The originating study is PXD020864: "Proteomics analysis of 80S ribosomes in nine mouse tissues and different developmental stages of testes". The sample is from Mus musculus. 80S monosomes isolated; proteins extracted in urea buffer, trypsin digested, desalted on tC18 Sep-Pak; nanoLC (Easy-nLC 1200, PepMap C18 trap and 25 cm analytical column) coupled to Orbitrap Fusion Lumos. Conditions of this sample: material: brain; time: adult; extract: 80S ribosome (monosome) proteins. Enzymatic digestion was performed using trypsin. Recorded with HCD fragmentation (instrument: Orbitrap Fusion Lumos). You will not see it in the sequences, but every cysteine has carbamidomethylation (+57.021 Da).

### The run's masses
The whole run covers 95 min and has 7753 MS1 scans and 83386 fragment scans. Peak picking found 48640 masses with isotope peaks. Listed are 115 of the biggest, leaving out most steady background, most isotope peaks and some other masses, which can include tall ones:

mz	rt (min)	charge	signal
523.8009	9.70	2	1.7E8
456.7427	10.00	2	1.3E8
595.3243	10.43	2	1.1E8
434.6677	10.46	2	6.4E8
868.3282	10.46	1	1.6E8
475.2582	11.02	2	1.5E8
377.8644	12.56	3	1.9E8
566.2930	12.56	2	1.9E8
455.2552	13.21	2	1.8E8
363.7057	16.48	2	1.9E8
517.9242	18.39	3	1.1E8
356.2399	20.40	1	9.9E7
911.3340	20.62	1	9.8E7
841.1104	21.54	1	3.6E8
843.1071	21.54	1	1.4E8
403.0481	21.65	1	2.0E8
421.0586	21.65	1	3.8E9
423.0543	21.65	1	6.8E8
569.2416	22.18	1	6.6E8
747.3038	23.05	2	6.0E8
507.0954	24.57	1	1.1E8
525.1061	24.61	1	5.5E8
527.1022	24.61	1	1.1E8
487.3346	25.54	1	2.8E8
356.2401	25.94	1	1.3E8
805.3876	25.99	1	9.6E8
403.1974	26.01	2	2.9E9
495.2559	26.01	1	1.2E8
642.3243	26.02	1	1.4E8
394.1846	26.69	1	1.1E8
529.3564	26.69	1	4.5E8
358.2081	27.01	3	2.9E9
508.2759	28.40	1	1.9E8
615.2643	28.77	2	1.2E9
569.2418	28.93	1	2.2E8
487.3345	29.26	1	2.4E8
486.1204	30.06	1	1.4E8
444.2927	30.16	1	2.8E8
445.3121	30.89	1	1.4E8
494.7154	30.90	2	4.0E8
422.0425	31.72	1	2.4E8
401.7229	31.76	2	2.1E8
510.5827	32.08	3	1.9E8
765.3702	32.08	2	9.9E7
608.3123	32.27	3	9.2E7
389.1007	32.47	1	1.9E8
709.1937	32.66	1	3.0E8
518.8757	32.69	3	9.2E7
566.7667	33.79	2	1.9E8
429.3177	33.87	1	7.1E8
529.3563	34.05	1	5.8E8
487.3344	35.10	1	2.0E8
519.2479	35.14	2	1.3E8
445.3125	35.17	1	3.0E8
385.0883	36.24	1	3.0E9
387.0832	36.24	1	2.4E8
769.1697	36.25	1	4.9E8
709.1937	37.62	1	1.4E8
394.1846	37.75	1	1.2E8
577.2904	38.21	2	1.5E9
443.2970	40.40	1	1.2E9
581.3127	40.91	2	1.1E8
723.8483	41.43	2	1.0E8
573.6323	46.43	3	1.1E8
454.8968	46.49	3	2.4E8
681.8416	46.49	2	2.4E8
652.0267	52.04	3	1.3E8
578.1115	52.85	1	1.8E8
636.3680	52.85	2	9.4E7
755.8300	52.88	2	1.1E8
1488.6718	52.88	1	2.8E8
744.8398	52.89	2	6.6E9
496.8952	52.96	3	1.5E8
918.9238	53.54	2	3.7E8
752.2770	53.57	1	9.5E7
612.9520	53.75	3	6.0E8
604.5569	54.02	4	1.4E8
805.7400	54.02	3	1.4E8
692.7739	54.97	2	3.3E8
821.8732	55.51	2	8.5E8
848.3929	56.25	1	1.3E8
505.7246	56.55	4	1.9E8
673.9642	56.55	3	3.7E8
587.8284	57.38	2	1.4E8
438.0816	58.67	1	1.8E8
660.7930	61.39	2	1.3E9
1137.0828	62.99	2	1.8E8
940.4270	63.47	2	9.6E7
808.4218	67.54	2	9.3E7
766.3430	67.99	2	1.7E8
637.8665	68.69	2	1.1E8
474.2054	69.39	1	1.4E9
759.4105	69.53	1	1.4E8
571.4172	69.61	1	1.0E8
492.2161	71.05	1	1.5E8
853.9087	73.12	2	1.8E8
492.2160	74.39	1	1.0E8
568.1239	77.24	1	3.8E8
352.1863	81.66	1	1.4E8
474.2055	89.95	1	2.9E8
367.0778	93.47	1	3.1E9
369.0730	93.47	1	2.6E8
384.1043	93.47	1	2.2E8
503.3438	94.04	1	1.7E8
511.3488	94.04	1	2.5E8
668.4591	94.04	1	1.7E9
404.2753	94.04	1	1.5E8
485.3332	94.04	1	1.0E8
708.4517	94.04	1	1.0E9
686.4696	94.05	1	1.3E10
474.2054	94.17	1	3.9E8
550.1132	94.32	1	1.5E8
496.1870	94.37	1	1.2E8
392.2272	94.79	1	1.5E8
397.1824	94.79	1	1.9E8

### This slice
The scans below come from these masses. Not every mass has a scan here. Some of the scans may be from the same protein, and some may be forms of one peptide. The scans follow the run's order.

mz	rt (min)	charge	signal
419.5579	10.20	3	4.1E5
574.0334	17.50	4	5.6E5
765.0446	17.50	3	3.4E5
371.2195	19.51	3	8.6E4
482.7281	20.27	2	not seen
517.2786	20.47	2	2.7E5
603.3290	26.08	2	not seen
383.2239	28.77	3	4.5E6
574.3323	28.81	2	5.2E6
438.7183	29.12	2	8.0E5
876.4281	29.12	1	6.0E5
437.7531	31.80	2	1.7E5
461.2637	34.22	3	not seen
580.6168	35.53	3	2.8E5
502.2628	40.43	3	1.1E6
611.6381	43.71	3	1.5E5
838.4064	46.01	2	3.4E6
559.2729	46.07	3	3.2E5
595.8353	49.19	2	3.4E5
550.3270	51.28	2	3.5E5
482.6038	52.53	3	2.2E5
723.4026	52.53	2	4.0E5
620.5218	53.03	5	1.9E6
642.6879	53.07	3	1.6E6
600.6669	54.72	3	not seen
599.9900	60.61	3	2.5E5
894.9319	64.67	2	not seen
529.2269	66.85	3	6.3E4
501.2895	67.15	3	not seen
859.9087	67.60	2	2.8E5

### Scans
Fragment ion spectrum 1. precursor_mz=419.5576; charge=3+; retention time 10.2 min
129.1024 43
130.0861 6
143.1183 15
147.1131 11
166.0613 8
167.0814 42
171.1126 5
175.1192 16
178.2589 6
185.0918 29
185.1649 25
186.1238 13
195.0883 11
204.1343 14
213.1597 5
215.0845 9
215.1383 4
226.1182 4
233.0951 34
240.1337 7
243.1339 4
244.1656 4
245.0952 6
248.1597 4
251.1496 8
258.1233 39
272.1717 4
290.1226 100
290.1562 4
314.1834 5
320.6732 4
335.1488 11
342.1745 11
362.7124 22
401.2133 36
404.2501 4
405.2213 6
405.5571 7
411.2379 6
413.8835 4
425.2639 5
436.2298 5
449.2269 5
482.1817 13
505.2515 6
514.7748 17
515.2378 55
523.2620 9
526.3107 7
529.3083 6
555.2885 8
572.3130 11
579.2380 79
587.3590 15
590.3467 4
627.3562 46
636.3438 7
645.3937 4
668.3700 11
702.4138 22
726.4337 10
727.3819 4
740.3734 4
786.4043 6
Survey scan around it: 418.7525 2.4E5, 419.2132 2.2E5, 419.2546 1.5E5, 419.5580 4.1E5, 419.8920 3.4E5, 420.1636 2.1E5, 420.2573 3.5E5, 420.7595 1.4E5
Peak labels: {"y(1) +R": 175.1192, "y(3) +PE": 401.2133, "y(4) +K[+43.0058]": 572.3130, "b(2) +GK": 186.1238, "y(4)-NH3": 555.2885, "y(5)-NH3(2+)": 342.1745, "p-NH3(3+)": 413.8835}
Best candidate: GKLEEQK[+43.0058]PER (20%); GK[+43.0058]LEEQKPER (10%); something unlisted (70%)
Protein: Translationally-controlled tumor protein (Tpt1, P63028), if the peptide is right

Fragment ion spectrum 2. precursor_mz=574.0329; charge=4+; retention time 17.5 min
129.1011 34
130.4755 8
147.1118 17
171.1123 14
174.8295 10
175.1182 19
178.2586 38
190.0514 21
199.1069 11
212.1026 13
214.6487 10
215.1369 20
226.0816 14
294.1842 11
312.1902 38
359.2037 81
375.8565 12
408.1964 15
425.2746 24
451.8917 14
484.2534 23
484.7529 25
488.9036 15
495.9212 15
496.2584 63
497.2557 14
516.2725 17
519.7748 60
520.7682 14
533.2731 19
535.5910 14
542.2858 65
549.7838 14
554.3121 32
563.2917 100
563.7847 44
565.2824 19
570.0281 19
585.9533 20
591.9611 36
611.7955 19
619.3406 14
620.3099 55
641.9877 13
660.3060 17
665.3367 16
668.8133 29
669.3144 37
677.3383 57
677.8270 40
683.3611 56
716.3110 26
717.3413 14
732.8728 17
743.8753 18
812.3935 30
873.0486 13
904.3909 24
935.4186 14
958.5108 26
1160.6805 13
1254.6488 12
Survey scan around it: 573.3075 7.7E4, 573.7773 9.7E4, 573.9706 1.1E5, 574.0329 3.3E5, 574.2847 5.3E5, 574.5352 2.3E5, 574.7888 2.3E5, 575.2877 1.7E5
Peak labels: {"y(1) +R": 175.1182, "y(3) +PS": 359.2037, "y(4) +H": 496.2584, "y(8)(2+)": 484.2534, "y(9)(2+) +A": 519.7748, "y(10)(2+) +S": 563.2917, "y(10)(3+)": 375.8565, "y(11)(2+) +N": 620.3099, "y(12)(2+) +N": 677.3383, "y(12)(3+)": 451.8917, "b(2) +TP": 199.1069, "b(3) +I": 312.1902, "b(4) +I": 425.2746, "b(5) +E": 554.3121, "b(6) +E": 683.3611, "b(7) +E": 812.3935, "y(11)-NH3(2+)": 611.7955, "y(12)-NH3(2+)": 668.8133, "b(3)-H2O": 294.1842, "a(2)": 171.1123, "y(8)(2+) M+1": 484.7529, "y(12)-NH3(2+) M+1": 669.3144}
Best candidate: TPIIEEEQNNSANTQKHPSR (95%)
Protein: Oxidation resistance protein 1 (Oxr1, Q4KMM3)

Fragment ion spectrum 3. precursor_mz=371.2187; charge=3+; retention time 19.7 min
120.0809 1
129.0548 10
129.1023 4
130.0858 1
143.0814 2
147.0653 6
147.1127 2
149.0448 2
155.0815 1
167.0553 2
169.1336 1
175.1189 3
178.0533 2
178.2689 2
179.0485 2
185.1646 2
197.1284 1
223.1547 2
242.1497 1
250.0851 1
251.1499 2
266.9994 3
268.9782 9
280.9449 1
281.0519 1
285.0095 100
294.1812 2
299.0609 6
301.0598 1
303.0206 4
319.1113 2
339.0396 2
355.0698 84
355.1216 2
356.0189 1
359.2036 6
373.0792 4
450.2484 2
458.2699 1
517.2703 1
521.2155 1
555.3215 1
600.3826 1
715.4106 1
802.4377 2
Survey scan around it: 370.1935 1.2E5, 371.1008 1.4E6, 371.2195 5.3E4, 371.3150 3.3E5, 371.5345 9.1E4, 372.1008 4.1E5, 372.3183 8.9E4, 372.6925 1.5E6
Peak labels: {"y(1) +R": 175.1189, "y(3) +SP": 359.2036, "y(5) +KL": 600.3826, "y(6) +D": 715.4106, "y(7) +S": 802.4377, "y(8)(2+) +P": 450.2484, "a(2)": 185.1646}
Best candidate: LVPSDKLSPR (90%)
Protein: Centrosomal protein of 170 kDa (Cep170, Q6A065)

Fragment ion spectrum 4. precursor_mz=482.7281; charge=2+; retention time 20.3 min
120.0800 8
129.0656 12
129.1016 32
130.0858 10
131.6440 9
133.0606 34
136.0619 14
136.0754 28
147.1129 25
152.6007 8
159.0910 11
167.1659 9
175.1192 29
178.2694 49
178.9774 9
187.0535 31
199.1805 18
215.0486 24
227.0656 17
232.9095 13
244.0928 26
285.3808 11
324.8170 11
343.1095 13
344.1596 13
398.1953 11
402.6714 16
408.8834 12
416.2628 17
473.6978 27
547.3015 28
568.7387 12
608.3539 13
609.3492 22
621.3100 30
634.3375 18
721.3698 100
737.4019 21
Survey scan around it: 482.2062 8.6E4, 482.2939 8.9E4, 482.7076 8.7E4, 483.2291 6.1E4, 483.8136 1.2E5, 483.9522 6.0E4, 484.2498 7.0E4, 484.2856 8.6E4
Peak labels: {"y(1) +R": 175.1192, "y(3) +QL": 416.2628, "y(4) +M": 547.3015, "y(5) +S": 634.3375, "y(6) +S": 721.3698, "b(2) +DQ": 244.0928, "b(2)-NH3": 227.0656}
Best candidate: DQSSMQLR (90%)
Protein: Probable phospholipid-transporting ATPase IIA (Atp9a, O70228)

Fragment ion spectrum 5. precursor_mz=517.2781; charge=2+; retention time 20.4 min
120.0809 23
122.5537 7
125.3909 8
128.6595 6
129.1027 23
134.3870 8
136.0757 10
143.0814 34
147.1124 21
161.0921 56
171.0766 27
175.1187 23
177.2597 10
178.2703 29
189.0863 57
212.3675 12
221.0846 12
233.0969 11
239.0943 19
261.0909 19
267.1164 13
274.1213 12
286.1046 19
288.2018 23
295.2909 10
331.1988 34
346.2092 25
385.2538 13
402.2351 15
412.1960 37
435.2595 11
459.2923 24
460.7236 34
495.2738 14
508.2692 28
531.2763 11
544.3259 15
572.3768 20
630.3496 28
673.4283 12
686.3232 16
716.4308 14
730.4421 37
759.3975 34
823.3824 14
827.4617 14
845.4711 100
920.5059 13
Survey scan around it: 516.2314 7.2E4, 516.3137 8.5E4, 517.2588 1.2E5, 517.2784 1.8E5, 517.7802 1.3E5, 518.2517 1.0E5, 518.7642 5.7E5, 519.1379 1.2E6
Peak labels: {"y(1) +K": 147.1124, "y(3) +AQ": 346.2092, "y(4) +L": 459.2923, "y(5) +I": 572.3768, "y(6) +T": 673.4283, "y(7) +G": 730.4421, "y(8) +D": 845.4711, "b(2) +ST": 189.0863, "b(8)": 759.3975, "y(1)-H2O": 129.1027, "y(8)-H2O": 827.4617, "b(2)-H2O": 171.0766, "b(3)-H2O": 286.1046, "a(2)": 161.0921, "p-H2O(2+)": 508.2692}
Best candidate: STDGTILAQK (99%)
Protein: Metabotropic glycine receptor (Gpr158, Q8C419)

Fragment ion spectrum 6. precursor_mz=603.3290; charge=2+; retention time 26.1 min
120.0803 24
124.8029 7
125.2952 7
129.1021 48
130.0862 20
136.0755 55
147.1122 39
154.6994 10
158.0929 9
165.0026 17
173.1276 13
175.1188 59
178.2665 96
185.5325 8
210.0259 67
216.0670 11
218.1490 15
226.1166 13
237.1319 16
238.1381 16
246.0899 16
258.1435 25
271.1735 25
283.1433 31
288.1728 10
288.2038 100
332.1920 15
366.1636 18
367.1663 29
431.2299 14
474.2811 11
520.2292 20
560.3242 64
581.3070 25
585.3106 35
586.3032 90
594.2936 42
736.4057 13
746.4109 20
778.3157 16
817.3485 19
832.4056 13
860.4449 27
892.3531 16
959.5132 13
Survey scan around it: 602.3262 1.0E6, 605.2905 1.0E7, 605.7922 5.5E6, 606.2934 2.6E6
Peak labels: none made
Best candidate: no reliable match

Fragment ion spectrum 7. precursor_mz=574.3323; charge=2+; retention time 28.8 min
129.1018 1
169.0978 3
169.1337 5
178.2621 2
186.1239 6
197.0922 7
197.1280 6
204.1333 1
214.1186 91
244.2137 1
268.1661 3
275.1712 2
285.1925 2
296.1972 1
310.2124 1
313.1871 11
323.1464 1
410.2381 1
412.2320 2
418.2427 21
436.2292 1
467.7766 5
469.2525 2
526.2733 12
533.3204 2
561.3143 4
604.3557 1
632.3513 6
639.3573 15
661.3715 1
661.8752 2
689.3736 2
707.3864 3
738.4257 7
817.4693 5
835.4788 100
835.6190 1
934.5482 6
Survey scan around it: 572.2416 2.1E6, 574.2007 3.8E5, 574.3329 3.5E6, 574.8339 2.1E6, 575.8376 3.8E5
Peak labels: {"y(2) +GK": 204.1333, "y(3) +A": 275.1712, "y(4) +H": 412.2320, "y(5) +G": 469.2525, "y(6) +G": 526.2733, "y(7) +I": 639.3573, "y(8) +V": 738.4257, "y(9) +P": 835.4788, "y(9)(2+)": 418.2427, "y(10) +V": 934.5482, "y(10)(2+)": 467.7766, "b(2) +VN": 214.1186, "b(3) +V": 313.1871, "b(4) +P": 410.2381, "y(1)-H2O": 129.1018, "b(2)-NH3": 197.0922, "a(2)": 186.1239, "a(3)": 285.1925, "int VP-CO": 169.1337, "int VP": 197.1280, "int VPV": 296.1972, "int PVI": 310.2124, "int GGHA": 323.1464, "int PVIGGH": 561.3143}
Best candidate: VNVPVIGGHAGK (99%)
Protein: Malate dehydrogenase, mitochondrial (Mdh2, P08249)

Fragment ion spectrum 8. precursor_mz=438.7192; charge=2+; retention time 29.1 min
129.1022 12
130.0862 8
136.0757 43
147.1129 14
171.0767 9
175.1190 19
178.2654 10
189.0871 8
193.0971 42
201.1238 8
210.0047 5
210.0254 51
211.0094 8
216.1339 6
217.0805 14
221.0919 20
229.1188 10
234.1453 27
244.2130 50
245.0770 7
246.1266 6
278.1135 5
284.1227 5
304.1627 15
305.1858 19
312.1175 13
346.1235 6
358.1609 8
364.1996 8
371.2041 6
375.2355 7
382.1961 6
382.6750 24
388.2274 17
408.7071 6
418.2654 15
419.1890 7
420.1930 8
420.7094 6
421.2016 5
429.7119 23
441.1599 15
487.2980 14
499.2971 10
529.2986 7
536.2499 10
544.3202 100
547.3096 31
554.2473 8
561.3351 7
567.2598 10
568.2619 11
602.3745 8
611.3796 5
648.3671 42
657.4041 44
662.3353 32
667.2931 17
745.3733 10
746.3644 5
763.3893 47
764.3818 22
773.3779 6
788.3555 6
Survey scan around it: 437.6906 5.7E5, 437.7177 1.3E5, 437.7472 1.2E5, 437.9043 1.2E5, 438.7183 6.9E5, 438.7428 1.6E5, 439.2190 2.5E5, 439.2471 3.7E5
Peak labels: {"y(1) +K": 147.1129, "y(2) +S": 234.1453, "y(3) +A": 305.1858, "y(4) +L": 418.2654, "y(5) +E": 547.3096, "y(6) +D": 662.3353, "y(7) +T": 763.3893, "y(7)(2+)": 382.1961, "y(1)-H2O": 129.1022, "y(1)-NH3": 130.0862, "y(2)-H2O": 216.1339, "y(4)-NH3(2+)": 201.1238, "y(5)-H2O": 529.2986, "y(7)-H2O": 745.3733, "y(7)-NH3": 746.3644, "b(3)-H2O": 312.1175, "b(4)-H2O": 441.1599, "b(5)-H2O": 554.2473, "p-H2O(2+)": 429.7119, "int TDE": 346.1235, "int DEL": 358.1609}
Best candidate: [+42.0106]-ATDELASK (99%)
Protein: EF-hand domain-containing protein D2 (Efhd2, Q9D8Y0)

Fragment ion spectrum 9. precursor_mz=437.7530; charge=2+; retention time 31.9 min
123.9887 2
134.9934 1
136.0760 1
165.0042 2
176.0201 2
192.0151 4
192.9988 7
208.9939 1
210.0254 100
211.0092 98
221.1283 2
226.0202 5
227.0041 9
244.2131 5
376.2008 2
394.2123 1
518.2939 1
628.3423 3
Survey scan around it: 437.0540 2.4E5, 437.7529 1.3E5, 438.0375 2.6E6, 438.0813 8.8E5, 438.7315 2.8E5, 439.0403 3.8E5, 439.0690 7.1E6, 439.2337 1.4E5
Peak labels: {"y(4)": 518.2939}
Best candidate: DKITELR (60%); something unlisted (40%)
Protein: DBF4-type zinc finger-containing protein 2 homolog (Zdbf2, Q5SS00), if the peptide is right

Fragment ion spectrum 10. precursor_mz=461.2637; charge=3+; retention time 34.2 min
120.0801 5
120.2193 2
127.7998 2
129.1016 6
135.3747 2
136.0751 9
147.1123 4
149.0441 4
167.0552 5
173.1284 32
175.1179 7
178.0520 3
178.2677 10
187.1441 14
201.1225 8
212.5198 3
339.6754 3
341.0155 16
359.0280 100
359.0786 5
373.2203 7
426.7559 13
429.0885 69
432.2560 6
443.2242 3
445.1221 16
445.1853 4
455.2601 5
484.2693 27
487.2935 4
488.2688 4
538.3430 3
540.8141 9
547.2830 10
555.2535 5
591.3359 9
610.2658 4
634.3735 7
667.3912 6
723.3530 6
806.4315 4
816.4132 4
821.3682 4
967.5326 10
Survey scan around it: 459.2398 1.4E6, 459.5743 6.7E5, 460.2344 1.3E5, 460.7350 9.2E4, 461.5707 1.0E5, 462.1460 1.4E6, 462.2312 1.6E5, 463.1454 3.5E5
Peak labels: {"y(1) +R": 175.1179, "y(4) +HLL": 538.3430, "y(5) +E": 667.3912, "y(7)(2+) +GK": 426.7559, "y(8) +N[+0.9840]": 967.5326, "y(8)(2+)": 484.2693, "y(9)(2+) +I": 540.8141, "y(10)(2+) +T": 591.3359, "y(11)(3+) +L": 432.2560, "b(2) +SL": 201.1225, "a(2)": 173.1284, "p-H2O(3+)": 455.2601}
Best candidate: SLTIN[+0.9840]GKEHLLR (99%)
Protein: Isoform B of DnaJ homolog subfamily B member 6 (Dnajb6, O54946-2)

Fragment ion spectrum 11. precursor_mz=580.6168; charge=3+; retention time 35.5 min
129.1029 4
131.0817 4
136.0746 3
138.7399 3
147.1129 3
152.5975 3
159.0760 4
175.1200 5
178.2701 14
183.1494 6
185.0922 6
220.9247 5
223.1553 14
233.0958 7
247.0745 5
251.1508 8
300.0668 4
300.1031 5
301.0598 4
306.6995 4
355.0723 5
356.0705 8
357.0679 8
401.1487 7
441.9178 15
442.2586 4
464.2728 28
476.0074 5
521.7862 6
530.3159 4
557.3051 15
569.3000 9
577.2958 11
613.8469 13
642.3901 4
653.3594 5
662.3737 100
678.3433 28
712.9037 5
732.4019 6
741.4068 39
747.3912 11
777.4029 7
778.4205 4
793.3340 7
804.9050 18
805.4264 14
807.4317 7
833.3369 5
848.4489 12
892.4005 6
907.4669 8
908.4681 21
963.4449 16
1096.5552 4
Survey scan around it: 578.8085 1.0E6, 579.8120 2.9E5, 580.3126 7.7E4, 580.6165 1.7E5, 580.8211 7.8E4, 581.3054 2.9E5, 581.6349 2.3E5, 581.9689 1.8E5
Peak labels: {"y(1) +K": 147.1129, "y(6)": 577.2958, "y(7) +T": 678.3433, "y(9) +AV": 848.4489, "y(14)(2+)": 747.3912, "y(15)(2+) +D": 804.9050, "b(2) +MD": 247.0745, "b(6)": 793.3340, "b(7) +V": 892.4005, "b(8) +A": 963.4449, "y(1)-H2O": 129.1029}
Best candidate: MDENRFVAVTSSNAAK (99%)
Protein: Dihydropyrimidinase-related protein 5 (Dpysl5, Q9EQF6)

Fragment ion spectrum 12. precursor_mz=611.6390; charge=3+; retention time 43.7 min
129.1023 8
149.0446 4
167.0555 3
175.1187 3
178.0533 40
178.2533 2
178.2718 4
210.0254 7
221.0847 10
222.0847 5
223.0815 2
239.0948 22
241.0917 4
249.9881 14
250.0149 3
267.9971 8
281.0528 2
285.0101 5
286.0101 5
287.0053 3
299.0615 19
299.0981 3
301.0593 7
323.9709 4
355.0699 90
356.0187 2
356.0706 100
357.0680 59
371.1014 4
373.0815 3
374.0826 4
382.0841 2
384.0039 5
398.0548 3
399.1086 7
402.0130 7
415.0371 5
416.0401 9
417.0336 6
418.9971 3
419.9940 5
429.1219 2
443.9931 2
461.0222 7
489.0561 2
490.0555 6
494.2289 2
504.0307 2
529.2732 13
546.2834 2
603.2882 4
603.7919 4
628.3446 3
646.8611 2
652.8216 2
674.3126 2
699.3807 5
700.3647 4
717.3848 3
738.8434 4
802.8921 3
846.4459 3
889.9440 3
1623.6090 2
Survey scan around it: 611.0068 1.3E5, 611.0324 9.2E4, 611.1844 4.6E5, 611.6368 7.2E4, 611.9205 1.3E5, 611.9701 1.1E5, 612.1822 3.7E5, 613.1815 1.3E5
Peak labels: {"y(1) +R": 175.1187, "y(4) +PQE": 529.2732, "y(5) +V": 628.3446, "y(6) +A": 699.3807, "y(7) +F": 846.4459, "b(7)(2+)": 494.2289, "b(9)(2+) +FA": 603.2882, "b(10)(2+) +V": 652.8216, "b(9)(2+) M+1": 603.7919}
Best candidate: DKKHEYWFAVPQER (90%)
Protein: Oxidation resistance protein 1 (Oxr1, Q4KMM3)

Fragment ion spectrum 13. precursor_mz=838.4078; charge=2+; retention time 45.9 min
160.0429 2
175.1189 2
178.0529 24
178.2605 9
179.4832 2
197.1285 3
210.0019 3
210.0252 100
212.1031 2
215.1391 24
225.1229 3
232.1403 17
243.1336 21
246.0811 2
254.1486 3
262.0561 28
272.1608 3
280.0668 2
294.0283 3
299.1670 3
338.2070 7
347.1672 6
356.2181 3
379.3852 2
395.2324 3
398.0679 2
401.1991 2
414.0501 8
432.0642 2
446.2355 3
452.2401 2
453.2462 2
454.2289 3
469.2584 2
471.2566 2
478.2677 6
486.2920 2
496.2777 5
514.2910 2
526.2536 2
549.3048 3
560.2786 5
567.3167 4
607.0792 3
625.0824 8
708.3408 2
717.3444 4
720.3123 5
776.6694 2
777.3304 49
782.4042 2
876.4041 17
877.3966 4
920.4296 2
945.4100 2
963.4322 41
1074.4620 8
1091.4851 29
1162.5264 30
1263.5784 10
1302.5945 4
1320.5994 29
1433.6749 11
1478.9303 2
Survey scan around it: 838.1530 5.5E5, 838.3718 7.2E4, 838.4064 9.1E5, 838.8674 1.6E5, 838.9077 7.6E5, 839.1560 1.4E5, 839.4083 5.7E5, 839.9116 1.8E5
Peak labels: {"y(1) +R": 175.1189, "y(2) +G": 232.1403, "y(3) +D": 347.1672, "y(4) +V": 446.2355, "y(5) +N": 560.2786, "y(6) +C": 720.3123, "y(7) +G": 777.3304, "y(8) +V": 876.4041, "y(9) +S": 963.4322, "y(10) +Q": 1091.4851, "y(11) +A": 1162.5264, "y(12) +T": 1263.5784, "y(13) +G": 1320.5994, "y(14) +L": 1433.6749, "y(14)(2+)": 717.3444, "b(2) +EI": 243.1336, "b(3) +L": 356.2181, "b(5) +GT": 514.2910, "y(10)-NH3": 1074.4620, "y(13)-H2O": 1302.5945, "y(14)-H2O(2+)": 708.3408, "b(2)-H2O": 225.1229, "b(3)-H2O": 338.2070, "b(4)-H2O": 395.2324, "b(5)-H2O": 496.2777, "b(6)-H2O": 567.3167, "b(8)-H2O": 782.4042, "a(2)": 215.1391, "a(5)": 486.2920, "int LGT-H2O": 254.1486, "int LGT": 272.1608}
Best candidate: EILGTAQSVGCNVDGR (99%)
Protein: Large ribosomal subunit protein uL11 (Rpl12, P35979)

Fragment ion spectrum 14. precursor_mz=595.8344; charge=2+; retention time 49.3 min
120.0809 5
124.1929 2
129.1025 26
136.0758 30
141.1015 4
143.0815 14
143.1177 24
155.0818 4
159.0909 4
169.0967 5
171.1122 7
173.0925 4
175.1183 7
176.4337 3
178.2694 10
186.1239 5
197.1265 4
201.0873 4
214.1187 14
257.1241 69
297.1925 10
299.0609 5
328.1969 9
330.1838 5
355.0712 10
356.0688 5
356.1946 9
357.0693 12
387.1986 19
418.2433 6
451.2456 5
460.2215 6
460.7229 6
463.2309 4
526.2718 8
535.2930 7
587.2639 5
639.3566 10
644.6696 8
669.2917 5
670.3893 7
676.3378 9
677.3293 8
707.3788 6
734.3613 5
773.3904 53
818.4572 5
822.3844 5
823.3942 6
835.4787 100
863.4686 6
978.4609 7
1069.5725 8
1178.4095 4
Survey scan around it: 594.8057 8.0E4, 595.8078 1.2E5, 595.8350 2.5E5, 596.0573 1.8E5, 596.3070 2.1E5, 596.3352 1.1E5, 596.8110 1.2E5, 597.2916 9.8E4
Peak labels: {"y(6)": 526.2718, "y(7) +I": 639.3566, "y(9) +PV": 835.4787, "y(9)(2+)": 418.2433, "b(1) +[+43.0058]-V": 143.0815, "b(2) +N": 257.1241, "b(3) +V": 356.1946, "y(1)-H2O": 129.1025, "y(2)-H2O": 186.1239, "y(9)-NH3": 818.4572, "b(5)-NH3": 535.2930, "a(3)": 328.1969}
Best candidate: [+43.0058]-VNVPVIGGHAGK (35%); something unlisted (65%)
Protein: Malate dehydrogenase, mitochondrial (Mdh2, P08249), if the peptide is right

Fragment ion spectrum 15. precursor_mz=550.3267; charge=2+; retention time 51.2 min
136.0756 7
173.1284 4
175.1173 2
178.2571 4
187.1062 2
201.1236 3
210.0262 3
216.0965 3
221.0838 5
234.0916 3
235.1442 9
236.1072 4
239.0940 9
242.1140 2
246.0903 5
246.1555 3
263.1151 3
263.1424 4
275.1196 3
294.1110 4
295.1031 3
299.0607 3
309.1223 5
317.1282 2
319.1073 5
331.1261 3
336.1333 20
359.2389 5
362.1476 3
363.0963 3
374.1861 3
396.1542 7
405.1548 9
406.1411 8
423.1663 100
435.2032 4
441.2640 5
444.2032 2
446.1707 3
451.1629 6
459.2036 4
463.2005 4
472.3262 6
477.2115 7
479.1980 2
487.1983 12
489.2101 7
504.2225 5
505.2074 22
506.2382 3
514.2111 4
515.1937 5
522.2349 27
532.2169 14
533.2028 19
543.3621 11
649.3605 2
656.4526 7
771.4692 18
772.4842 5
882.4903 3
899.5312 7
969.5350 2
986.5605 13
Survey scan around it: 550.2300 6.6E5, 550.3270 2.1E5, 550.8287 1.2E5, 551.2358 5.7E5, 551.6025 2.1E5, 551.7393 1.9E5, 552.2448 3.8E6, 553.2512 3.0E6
Peak labels: {"y(1) +R": 175.1173, "y(2) +A": 246.1555, "y(3) +I": 359.2389, "y(4) +L": 472.3262, "y(5) +A": 543.3621, "y(6) +L": 656.4526, "y(7) +D": 771.4692, "y(8) +Q": 899.5312, "y(9) +S": 986.5605, "b(2) +IS": 201.1236, "b(4) +QD": 444.2032, "y(8)-NH3": 882.4903, "y(8)-H2O(2+)": 441.2640, "y(9)-NH3": 969.5350, "a(2)": 173.1284}
Best candidate: ISQDLALIAR (99%)
Protein: Centrosomal protein of 170 kDa (Cep170, Q6A065)

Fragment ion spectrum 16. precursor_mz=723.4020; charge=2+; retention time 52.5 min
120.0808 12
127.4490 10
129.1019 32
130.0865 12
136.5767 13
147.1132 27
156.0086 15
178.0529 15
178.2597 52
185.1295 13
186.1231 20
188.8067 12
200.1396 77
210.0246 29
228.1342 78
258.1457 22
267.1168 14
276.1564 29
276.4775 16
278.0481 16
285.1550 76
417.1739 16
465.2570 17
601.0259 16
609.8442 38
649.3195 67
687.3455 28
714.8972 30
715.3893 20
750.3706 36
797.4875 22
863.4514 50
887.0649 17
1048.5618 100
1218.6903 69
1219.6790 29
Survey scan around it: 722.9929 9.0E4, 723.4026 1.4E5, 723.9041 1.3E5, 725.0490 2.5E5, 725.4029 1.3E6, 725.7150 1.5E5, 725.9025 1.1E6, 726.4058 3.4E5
Peak labels: {"y(1) +K": 147.1132, "y(2) +E": 276.1564, "y(5) +PFE": 649.3195, "y(6) +T": 750.3706, "y(7) +I": 863.4514, "y(9) +GK": 1048.5618, "y(11) +GI": 1218.6903, "y(11)(2+)": 609.8442, "b(2) +NL": 228.1342, "b(3) +G": 285.1550, "b(8)": 797.4875, "y(1)-H2O": 129.1019, "y(1)-NH3": 130.0865, "y(2)-H2O": 258.1457, "a(2)": 200.1396, "p-NH3(2+)": 714.8972, "int GK": 186.1231, "Imm-F": 120.0808}
Best candidate: NLGIGKITPFEEK (99%)
Protein: Malate dehydrogenase, mitochondrial (Mdh2, P08249)

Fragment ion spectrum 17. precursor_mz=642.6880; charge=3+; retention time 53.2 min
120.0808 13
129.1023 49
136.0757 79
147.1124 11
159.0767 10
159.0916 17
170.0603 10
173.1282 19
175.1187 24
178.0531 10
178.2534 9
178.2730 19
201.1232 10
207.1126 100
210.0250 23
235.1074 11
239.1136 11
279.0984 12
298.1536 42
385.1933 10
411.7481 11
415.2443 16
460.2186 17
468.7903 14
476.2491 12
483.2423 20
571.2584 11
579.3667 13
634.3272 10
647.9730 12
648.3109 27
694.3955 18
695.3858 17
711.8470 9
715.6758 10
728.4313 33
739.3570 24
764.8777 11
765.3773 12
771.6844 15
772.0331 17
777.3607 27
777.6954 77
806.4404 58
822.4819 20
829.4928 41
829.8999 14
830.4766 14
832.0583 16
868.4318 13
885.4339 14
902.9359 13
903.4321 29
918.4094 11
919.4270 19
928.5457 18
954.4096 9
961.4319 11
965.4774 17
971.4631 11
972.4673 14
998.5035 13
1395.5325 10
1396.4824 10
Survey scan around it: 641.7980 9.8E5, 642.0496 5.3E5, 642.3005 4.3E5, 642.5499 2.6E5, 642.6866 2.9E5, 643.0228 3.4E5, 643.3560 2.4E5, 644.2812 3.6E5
Peak labels: {"y(1) +K": 147.1124, "y(6)": 728.4313, "y(7) +T": 829.4928, "y(7)(2+)": 415.2443, "y(8) +V": 928.5457, "y(15)(2+)": 806.4404, "b(8)": 885.4339, "b(9) +L": 998.5035, "y(1)-H2O": 129.1023, "b(2)-NH3": 298.1536, "int PVGM": 385.1933, "int PVGMAD": 571.2584, "Imm-W": 159.0916}
Best candidate: WKPVGMADLVTPEQVKK (90%)
Protein: Auxilin (Dnajc6, Q80TZ3)

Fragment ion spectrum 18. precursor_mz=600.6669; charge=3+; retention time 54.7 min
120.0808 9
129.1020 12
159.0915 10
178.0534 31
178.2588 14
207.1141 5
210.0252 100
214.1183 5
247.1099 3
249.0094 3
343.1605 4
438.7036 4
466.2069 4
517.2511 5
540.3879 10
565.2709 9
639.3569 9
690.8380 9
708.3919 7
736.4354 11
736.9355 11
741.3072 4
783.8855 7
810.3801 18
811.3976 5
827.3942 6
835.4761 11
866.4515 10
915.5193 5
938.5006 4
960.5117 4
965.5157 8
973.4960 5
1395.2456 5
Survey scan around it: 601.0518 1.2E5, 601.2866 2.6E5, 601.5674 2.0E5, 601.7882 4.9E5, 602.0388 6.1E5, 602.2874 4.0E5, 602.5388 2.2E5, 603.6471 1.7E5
Peak labels: {"y(7)": 639.3569, "y(9) +PV": 835.4761, "y(15)(2+)": 736.4354, "b(2) +[+43.0058]-GL": 214.1183, "b(8)": 866.4515, "b(9) +V": 965.5157, "y(1)-H2O": 129.1020, "y(15)(2+) M+1": 736.9355}
Best candidate: [+43.0058]-GLDPARVNVPVIGGHAGK (35%); something unlisted (65%)
Protein: Malate dehydrogenase, mitochondrial (Mdh2, P08249), if the peptide is right

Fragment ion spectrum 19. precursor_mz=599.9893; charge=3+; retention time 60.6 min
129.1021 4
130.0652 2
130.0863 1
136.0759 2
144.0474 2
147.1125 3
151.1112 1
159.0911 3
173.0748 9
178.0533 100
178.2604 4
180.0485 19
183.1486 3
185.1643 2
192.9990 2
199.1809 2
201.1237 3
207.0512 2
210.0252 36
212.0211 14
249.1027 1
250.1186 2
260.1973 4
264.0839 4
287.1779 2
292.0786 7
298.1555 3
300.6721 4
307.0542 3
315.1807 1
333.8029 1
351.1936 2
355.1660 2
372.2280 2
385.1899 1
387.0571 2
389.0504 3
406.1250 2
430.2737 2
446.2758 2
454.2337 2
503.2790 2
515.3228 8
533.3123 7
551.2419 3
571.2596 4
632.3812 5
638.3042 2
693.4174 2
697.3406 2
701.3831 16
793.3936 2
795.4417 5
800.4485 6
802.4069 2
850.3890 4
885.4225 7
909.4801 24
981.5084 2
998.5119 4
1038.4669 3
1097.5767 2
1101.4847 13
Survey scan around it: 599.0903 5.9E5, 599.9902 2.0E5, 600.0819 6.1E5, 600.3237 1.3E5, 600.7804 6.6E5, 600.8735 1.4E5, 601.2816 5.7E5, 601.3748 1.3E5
Against scan 17, the neutral mass is about 128.10 Da lighter. Recurring here: that scan's b(8), b(9) and y(1). Moved by the same mass, divided by the ion's charge: that scan's y(7) to 701.3831 (y(6) here), y(7)(2+) to 351.1936 (y(6)(2+) here), y(8) to 800.4485 (y(7) here).
Peak labels: {"y(1) +K": 147.1125, "y(4) +EQV": 503.2790, "y(5)(2+) +P": 300.6721, "y(6) +T": 701.3831, "y(6)(2+)": 351.1936, "y(7) +V": 800.4485, "b(2) +WK": 315.1807, "b(8)": 885.4225, "b(9) +L": 998.5119, "b(10) +V": 1097.5767, "y(1)-H2O": 129.1021, "y(1)-NH3": 130.0863, "b(2)-NH3": 298.1555, "Imm-W": 159.0911}
Best candidate: WKPVGMADLVTPEQVK (90%)
Protein: Auxilin (Dnajc6, Q80TZ3)

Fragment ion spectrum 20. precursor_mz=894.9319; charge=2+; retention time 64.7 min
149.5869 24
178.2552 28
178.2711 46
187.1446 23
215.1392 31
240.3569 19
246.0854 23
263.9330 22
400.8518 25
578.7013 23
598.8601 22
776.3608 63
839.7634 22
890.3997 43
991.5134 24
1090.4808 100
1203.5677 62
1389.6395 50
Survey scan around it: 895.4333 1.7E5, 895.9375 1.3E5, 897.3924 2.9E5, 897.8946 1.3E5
Peak labels: {"y(7)": 776.3608, "y(8) +N": 890.3997, "y(10) +AE": 1090.4808, "y(11) +I": 1203.5677, "y(12) +W": 1389.6395, "b(2) +TL": 215.1392, "a(2)": 187.1446}
Best candidate: TLGQWIAENPDCLGSK (90%)
Protein: Mannose-6-phosphate isomerase (Mpi, Q924M7)

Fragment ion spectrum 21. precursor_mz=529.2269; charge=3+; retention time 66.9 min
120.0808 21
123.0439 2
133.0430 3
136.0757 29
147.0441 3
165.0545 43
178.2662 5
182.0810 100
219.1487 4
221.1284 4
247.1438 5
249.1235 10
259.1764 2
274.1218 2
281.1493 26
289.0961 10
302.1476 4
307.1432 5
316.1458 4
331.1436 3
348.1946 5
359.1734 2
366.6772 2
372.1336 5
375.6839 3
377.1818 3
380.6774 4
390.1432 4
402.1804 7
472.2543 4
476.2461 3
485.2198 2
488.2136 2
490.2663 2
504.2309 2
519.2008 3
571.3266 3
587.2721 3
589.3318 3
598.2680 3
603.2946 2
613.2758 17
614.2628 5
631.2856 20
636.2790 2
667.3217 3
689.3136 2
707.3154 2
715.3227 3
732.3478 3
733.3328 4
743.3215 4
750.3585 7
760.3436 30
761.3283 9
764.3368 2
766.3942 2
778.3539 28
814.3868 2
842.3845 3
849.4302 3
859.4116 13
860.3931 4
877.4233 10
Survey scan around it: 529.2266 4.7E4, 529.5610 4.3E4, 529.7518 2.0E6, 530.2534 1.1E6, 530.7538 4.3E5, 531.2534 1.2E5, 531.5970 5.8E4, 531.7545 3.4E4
Peak labels: {"y(2) +CK": 307.1432, "b(7)": 860.3931, "b(8)(2+) +D": 488.2136, "b(7)-H2O": 842.3845, "Imm-C(cam)": 133.0430}
Best candidate: ESDIRVCDESSCK with an M+1 precursor (40%); something unlisted (60%)
Protein: Tomoregulin-1 (Tmeff1, Q6PFE7), if the peptide is right

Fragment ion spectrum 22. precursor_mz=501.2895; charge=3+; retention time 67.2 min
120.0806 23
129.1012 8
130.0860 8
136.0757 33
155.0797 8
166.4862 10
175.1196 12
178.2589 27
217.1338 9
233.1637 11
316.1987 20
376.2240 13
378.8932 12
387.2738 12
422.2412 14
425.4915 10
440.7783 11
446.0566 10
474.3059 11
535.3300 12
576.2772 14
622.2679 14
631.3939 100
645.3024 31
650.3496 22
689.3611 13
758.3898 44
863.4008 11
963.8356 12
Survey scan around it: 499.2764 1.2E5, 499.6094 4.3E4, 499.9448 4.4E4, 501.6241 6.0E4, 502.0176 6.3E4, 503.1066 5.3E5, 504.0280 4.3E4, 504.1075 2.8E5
Peak labels: {"y(1) +R": 175.1196, "y(3) +LV": 387.2738, "y(5) +PF": 631.3939, "y(5)(2+)": 316.1987, "b(5)": 645.3024, "b(6) +L": 758.3898, "Imm-F": 120.0806}
Best candidate: KEVCQLLPFLVR (90%)
Protein: Neurochondrin (Ncdn, Q9Z0E0)

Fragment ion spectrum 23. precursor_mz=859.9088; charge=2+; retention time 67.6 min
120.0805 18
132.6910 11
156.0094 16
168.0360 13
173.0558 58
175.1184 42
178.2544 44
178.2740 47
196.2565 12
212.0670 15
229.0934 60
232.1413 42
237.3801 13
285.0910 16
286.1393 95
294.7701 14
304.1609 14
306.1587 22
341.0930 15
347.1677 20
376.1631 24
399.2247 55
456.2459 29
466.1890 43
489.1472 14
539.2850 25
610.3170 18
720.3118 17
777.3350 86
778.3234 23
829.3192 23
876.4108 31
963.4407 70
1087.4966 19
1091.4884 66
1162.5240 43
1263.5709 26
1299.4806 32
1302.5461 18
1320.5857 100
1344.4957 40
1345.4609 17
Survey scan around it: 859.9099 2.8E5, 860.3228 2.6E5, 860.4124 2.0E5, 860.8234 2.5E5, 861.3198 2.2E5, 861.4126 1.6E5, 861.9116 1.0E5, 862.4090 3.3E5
Against scan 13, this peptide measures about 43.00 Da heavier. The peaks in common include scan 13's y(6), y(7), y(8), y(9), y(10), y(11), y(12) and y(13). Moved by the same mass: scan 13's b(2) to 286.1393, b(3) to 399.2247.
Peak labels: {"y(1) +R": 175.1184, "y(2) +G": 232.1413, "y(3) +D": 347.1677, "y(6) +CNV": 720.3118, "y(7) +G": 777.3350, "y(8) +V": 876.4108, "y(9) +S": 963.4407, "y(10) +Q": 1091.4884, "y(11) +A": 1162.5240, "y(12) +T": 1263.5709, "y(13) +G": 1320.5857, "b(1) +[+43.0058]-E": 173.0558, "b(2) +I": 286.1393, "b(3) +L": 399.2247, "b(4) +G": 456.2459, "b(5)-H2O": 539.2850, "b(6)-H2O": 610.3170}
Best candidate: [+43.0058]-EILGTAQSVGCNVDGR (90%)
Protein: Large ribosomal subunit protein uL11 (Rpl12, P35979)

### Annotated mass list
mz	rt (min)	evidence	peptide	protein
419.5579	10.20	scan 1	GKLEEQK[+43.0058]PER (only a guess)	Tpt1, if the peptide is right
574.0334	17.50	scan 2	TPIIEEEQNNSANTQKHPSR	Oxr1
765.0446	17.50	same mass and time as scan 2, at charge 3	TPIIEEEQNNSANTQKHPSR	Oxr1
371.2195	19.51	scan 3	LVPSDKLSPR	Cep170
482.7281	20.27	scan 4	DQSSMQLR	Atp9a
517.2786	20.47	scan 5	STDGTILAQK	Gpr158
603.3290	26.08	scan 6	unknown	-
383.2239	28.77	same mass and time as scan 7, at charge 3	VNVPVIGGHAGK	Mdh2
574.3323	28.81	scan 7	VNVPVIGGHAGK	Mdh2
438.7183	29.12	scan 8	[+42.0106]-ATDELASK	Efhd2
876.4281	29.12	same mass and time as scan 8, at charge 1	[+42.0106]-ATDELASK	Efhd2
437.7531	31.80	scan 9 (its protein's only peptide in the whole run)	DKITELR (uncertain)	Zdbf2, if the peptide is right (rests on one peptide)
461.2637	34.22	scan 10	SLTIN[+0.9840]GKEHLLR	Dnajb6
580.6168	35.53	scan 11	MDENRFVAVTSSNAAK	Dpysl5
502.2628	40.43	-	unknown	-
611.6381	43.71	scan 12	DKKHEYWFAVPQER	Oxr1
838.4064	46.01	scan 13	EILGTAQSVGCNVDGR	Rpl12
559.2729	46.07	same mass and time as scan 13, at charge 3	EILGTAQSVGCNVDGR	Rpl12
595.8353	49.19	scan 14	[+43.0058]-VNVPVIGGHAGK (only a guess)	Mdh2, if the peptide is right
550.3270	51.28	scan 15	ISQDLALIAR	Cep170
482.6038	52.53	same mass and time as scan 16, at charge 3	NLGIGKITPFEEK	Mdh2
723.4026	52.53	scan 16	NLGIGKITPFEEK	Mdh2
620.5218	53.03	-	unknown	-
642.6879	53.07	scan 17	WKPVGMADLVTPEQVKK	Dnajc6
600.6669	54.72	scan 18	[+43.0058]-GLDPARVNVPVIGGHAGK (only a guess)	Mdh2, if the peptide is right
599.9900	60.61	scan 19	WKPVGMADLVTPEQVK	Dnajc6
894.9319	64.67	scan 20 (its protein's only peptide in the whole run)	TLGQWIAENPDCLGSK	Mpi (rests on one peptide)
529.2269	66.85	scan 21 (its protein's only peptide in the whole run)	ESDIRVCDESSCK with an M+1 precursor (only a guess)	Tmeff1, if the peptide is right (rests on one peptide)
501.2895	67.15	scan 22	KEVCQLLPFLVR	Ncdn
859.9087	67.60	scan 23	[+43.0058]-EILGTAQSVGCNVDGR	Rpl12

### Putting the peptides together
- Scans 2 and 12: 2 peptides of Oxidation resistance protein 1 (Oxr1, Q4KMM3). These scans cover residues 44-63 and 578-591 of its 866 residues.
- Scans 3 and 15: 2 peptides of Centrosomal protein of 170 kDa (Cep170, Q6A065). These scans cover residues 1181-1190 and 1295-1304 of its 1588 residues.
- Scans 7 and 16: 2 peptides of Malate dehydrogenase, mitochondrial (Mdh2, P08249). These scans cover residues 192-203 and 302-314 of its 338 residues. Scans 14 and 18 may belong here too.
- Scans 17 and 19: 2 peptides of Auxilin (Dnajc6, Q80TZ3). These scans cover residues 876-892 of its 938 residues.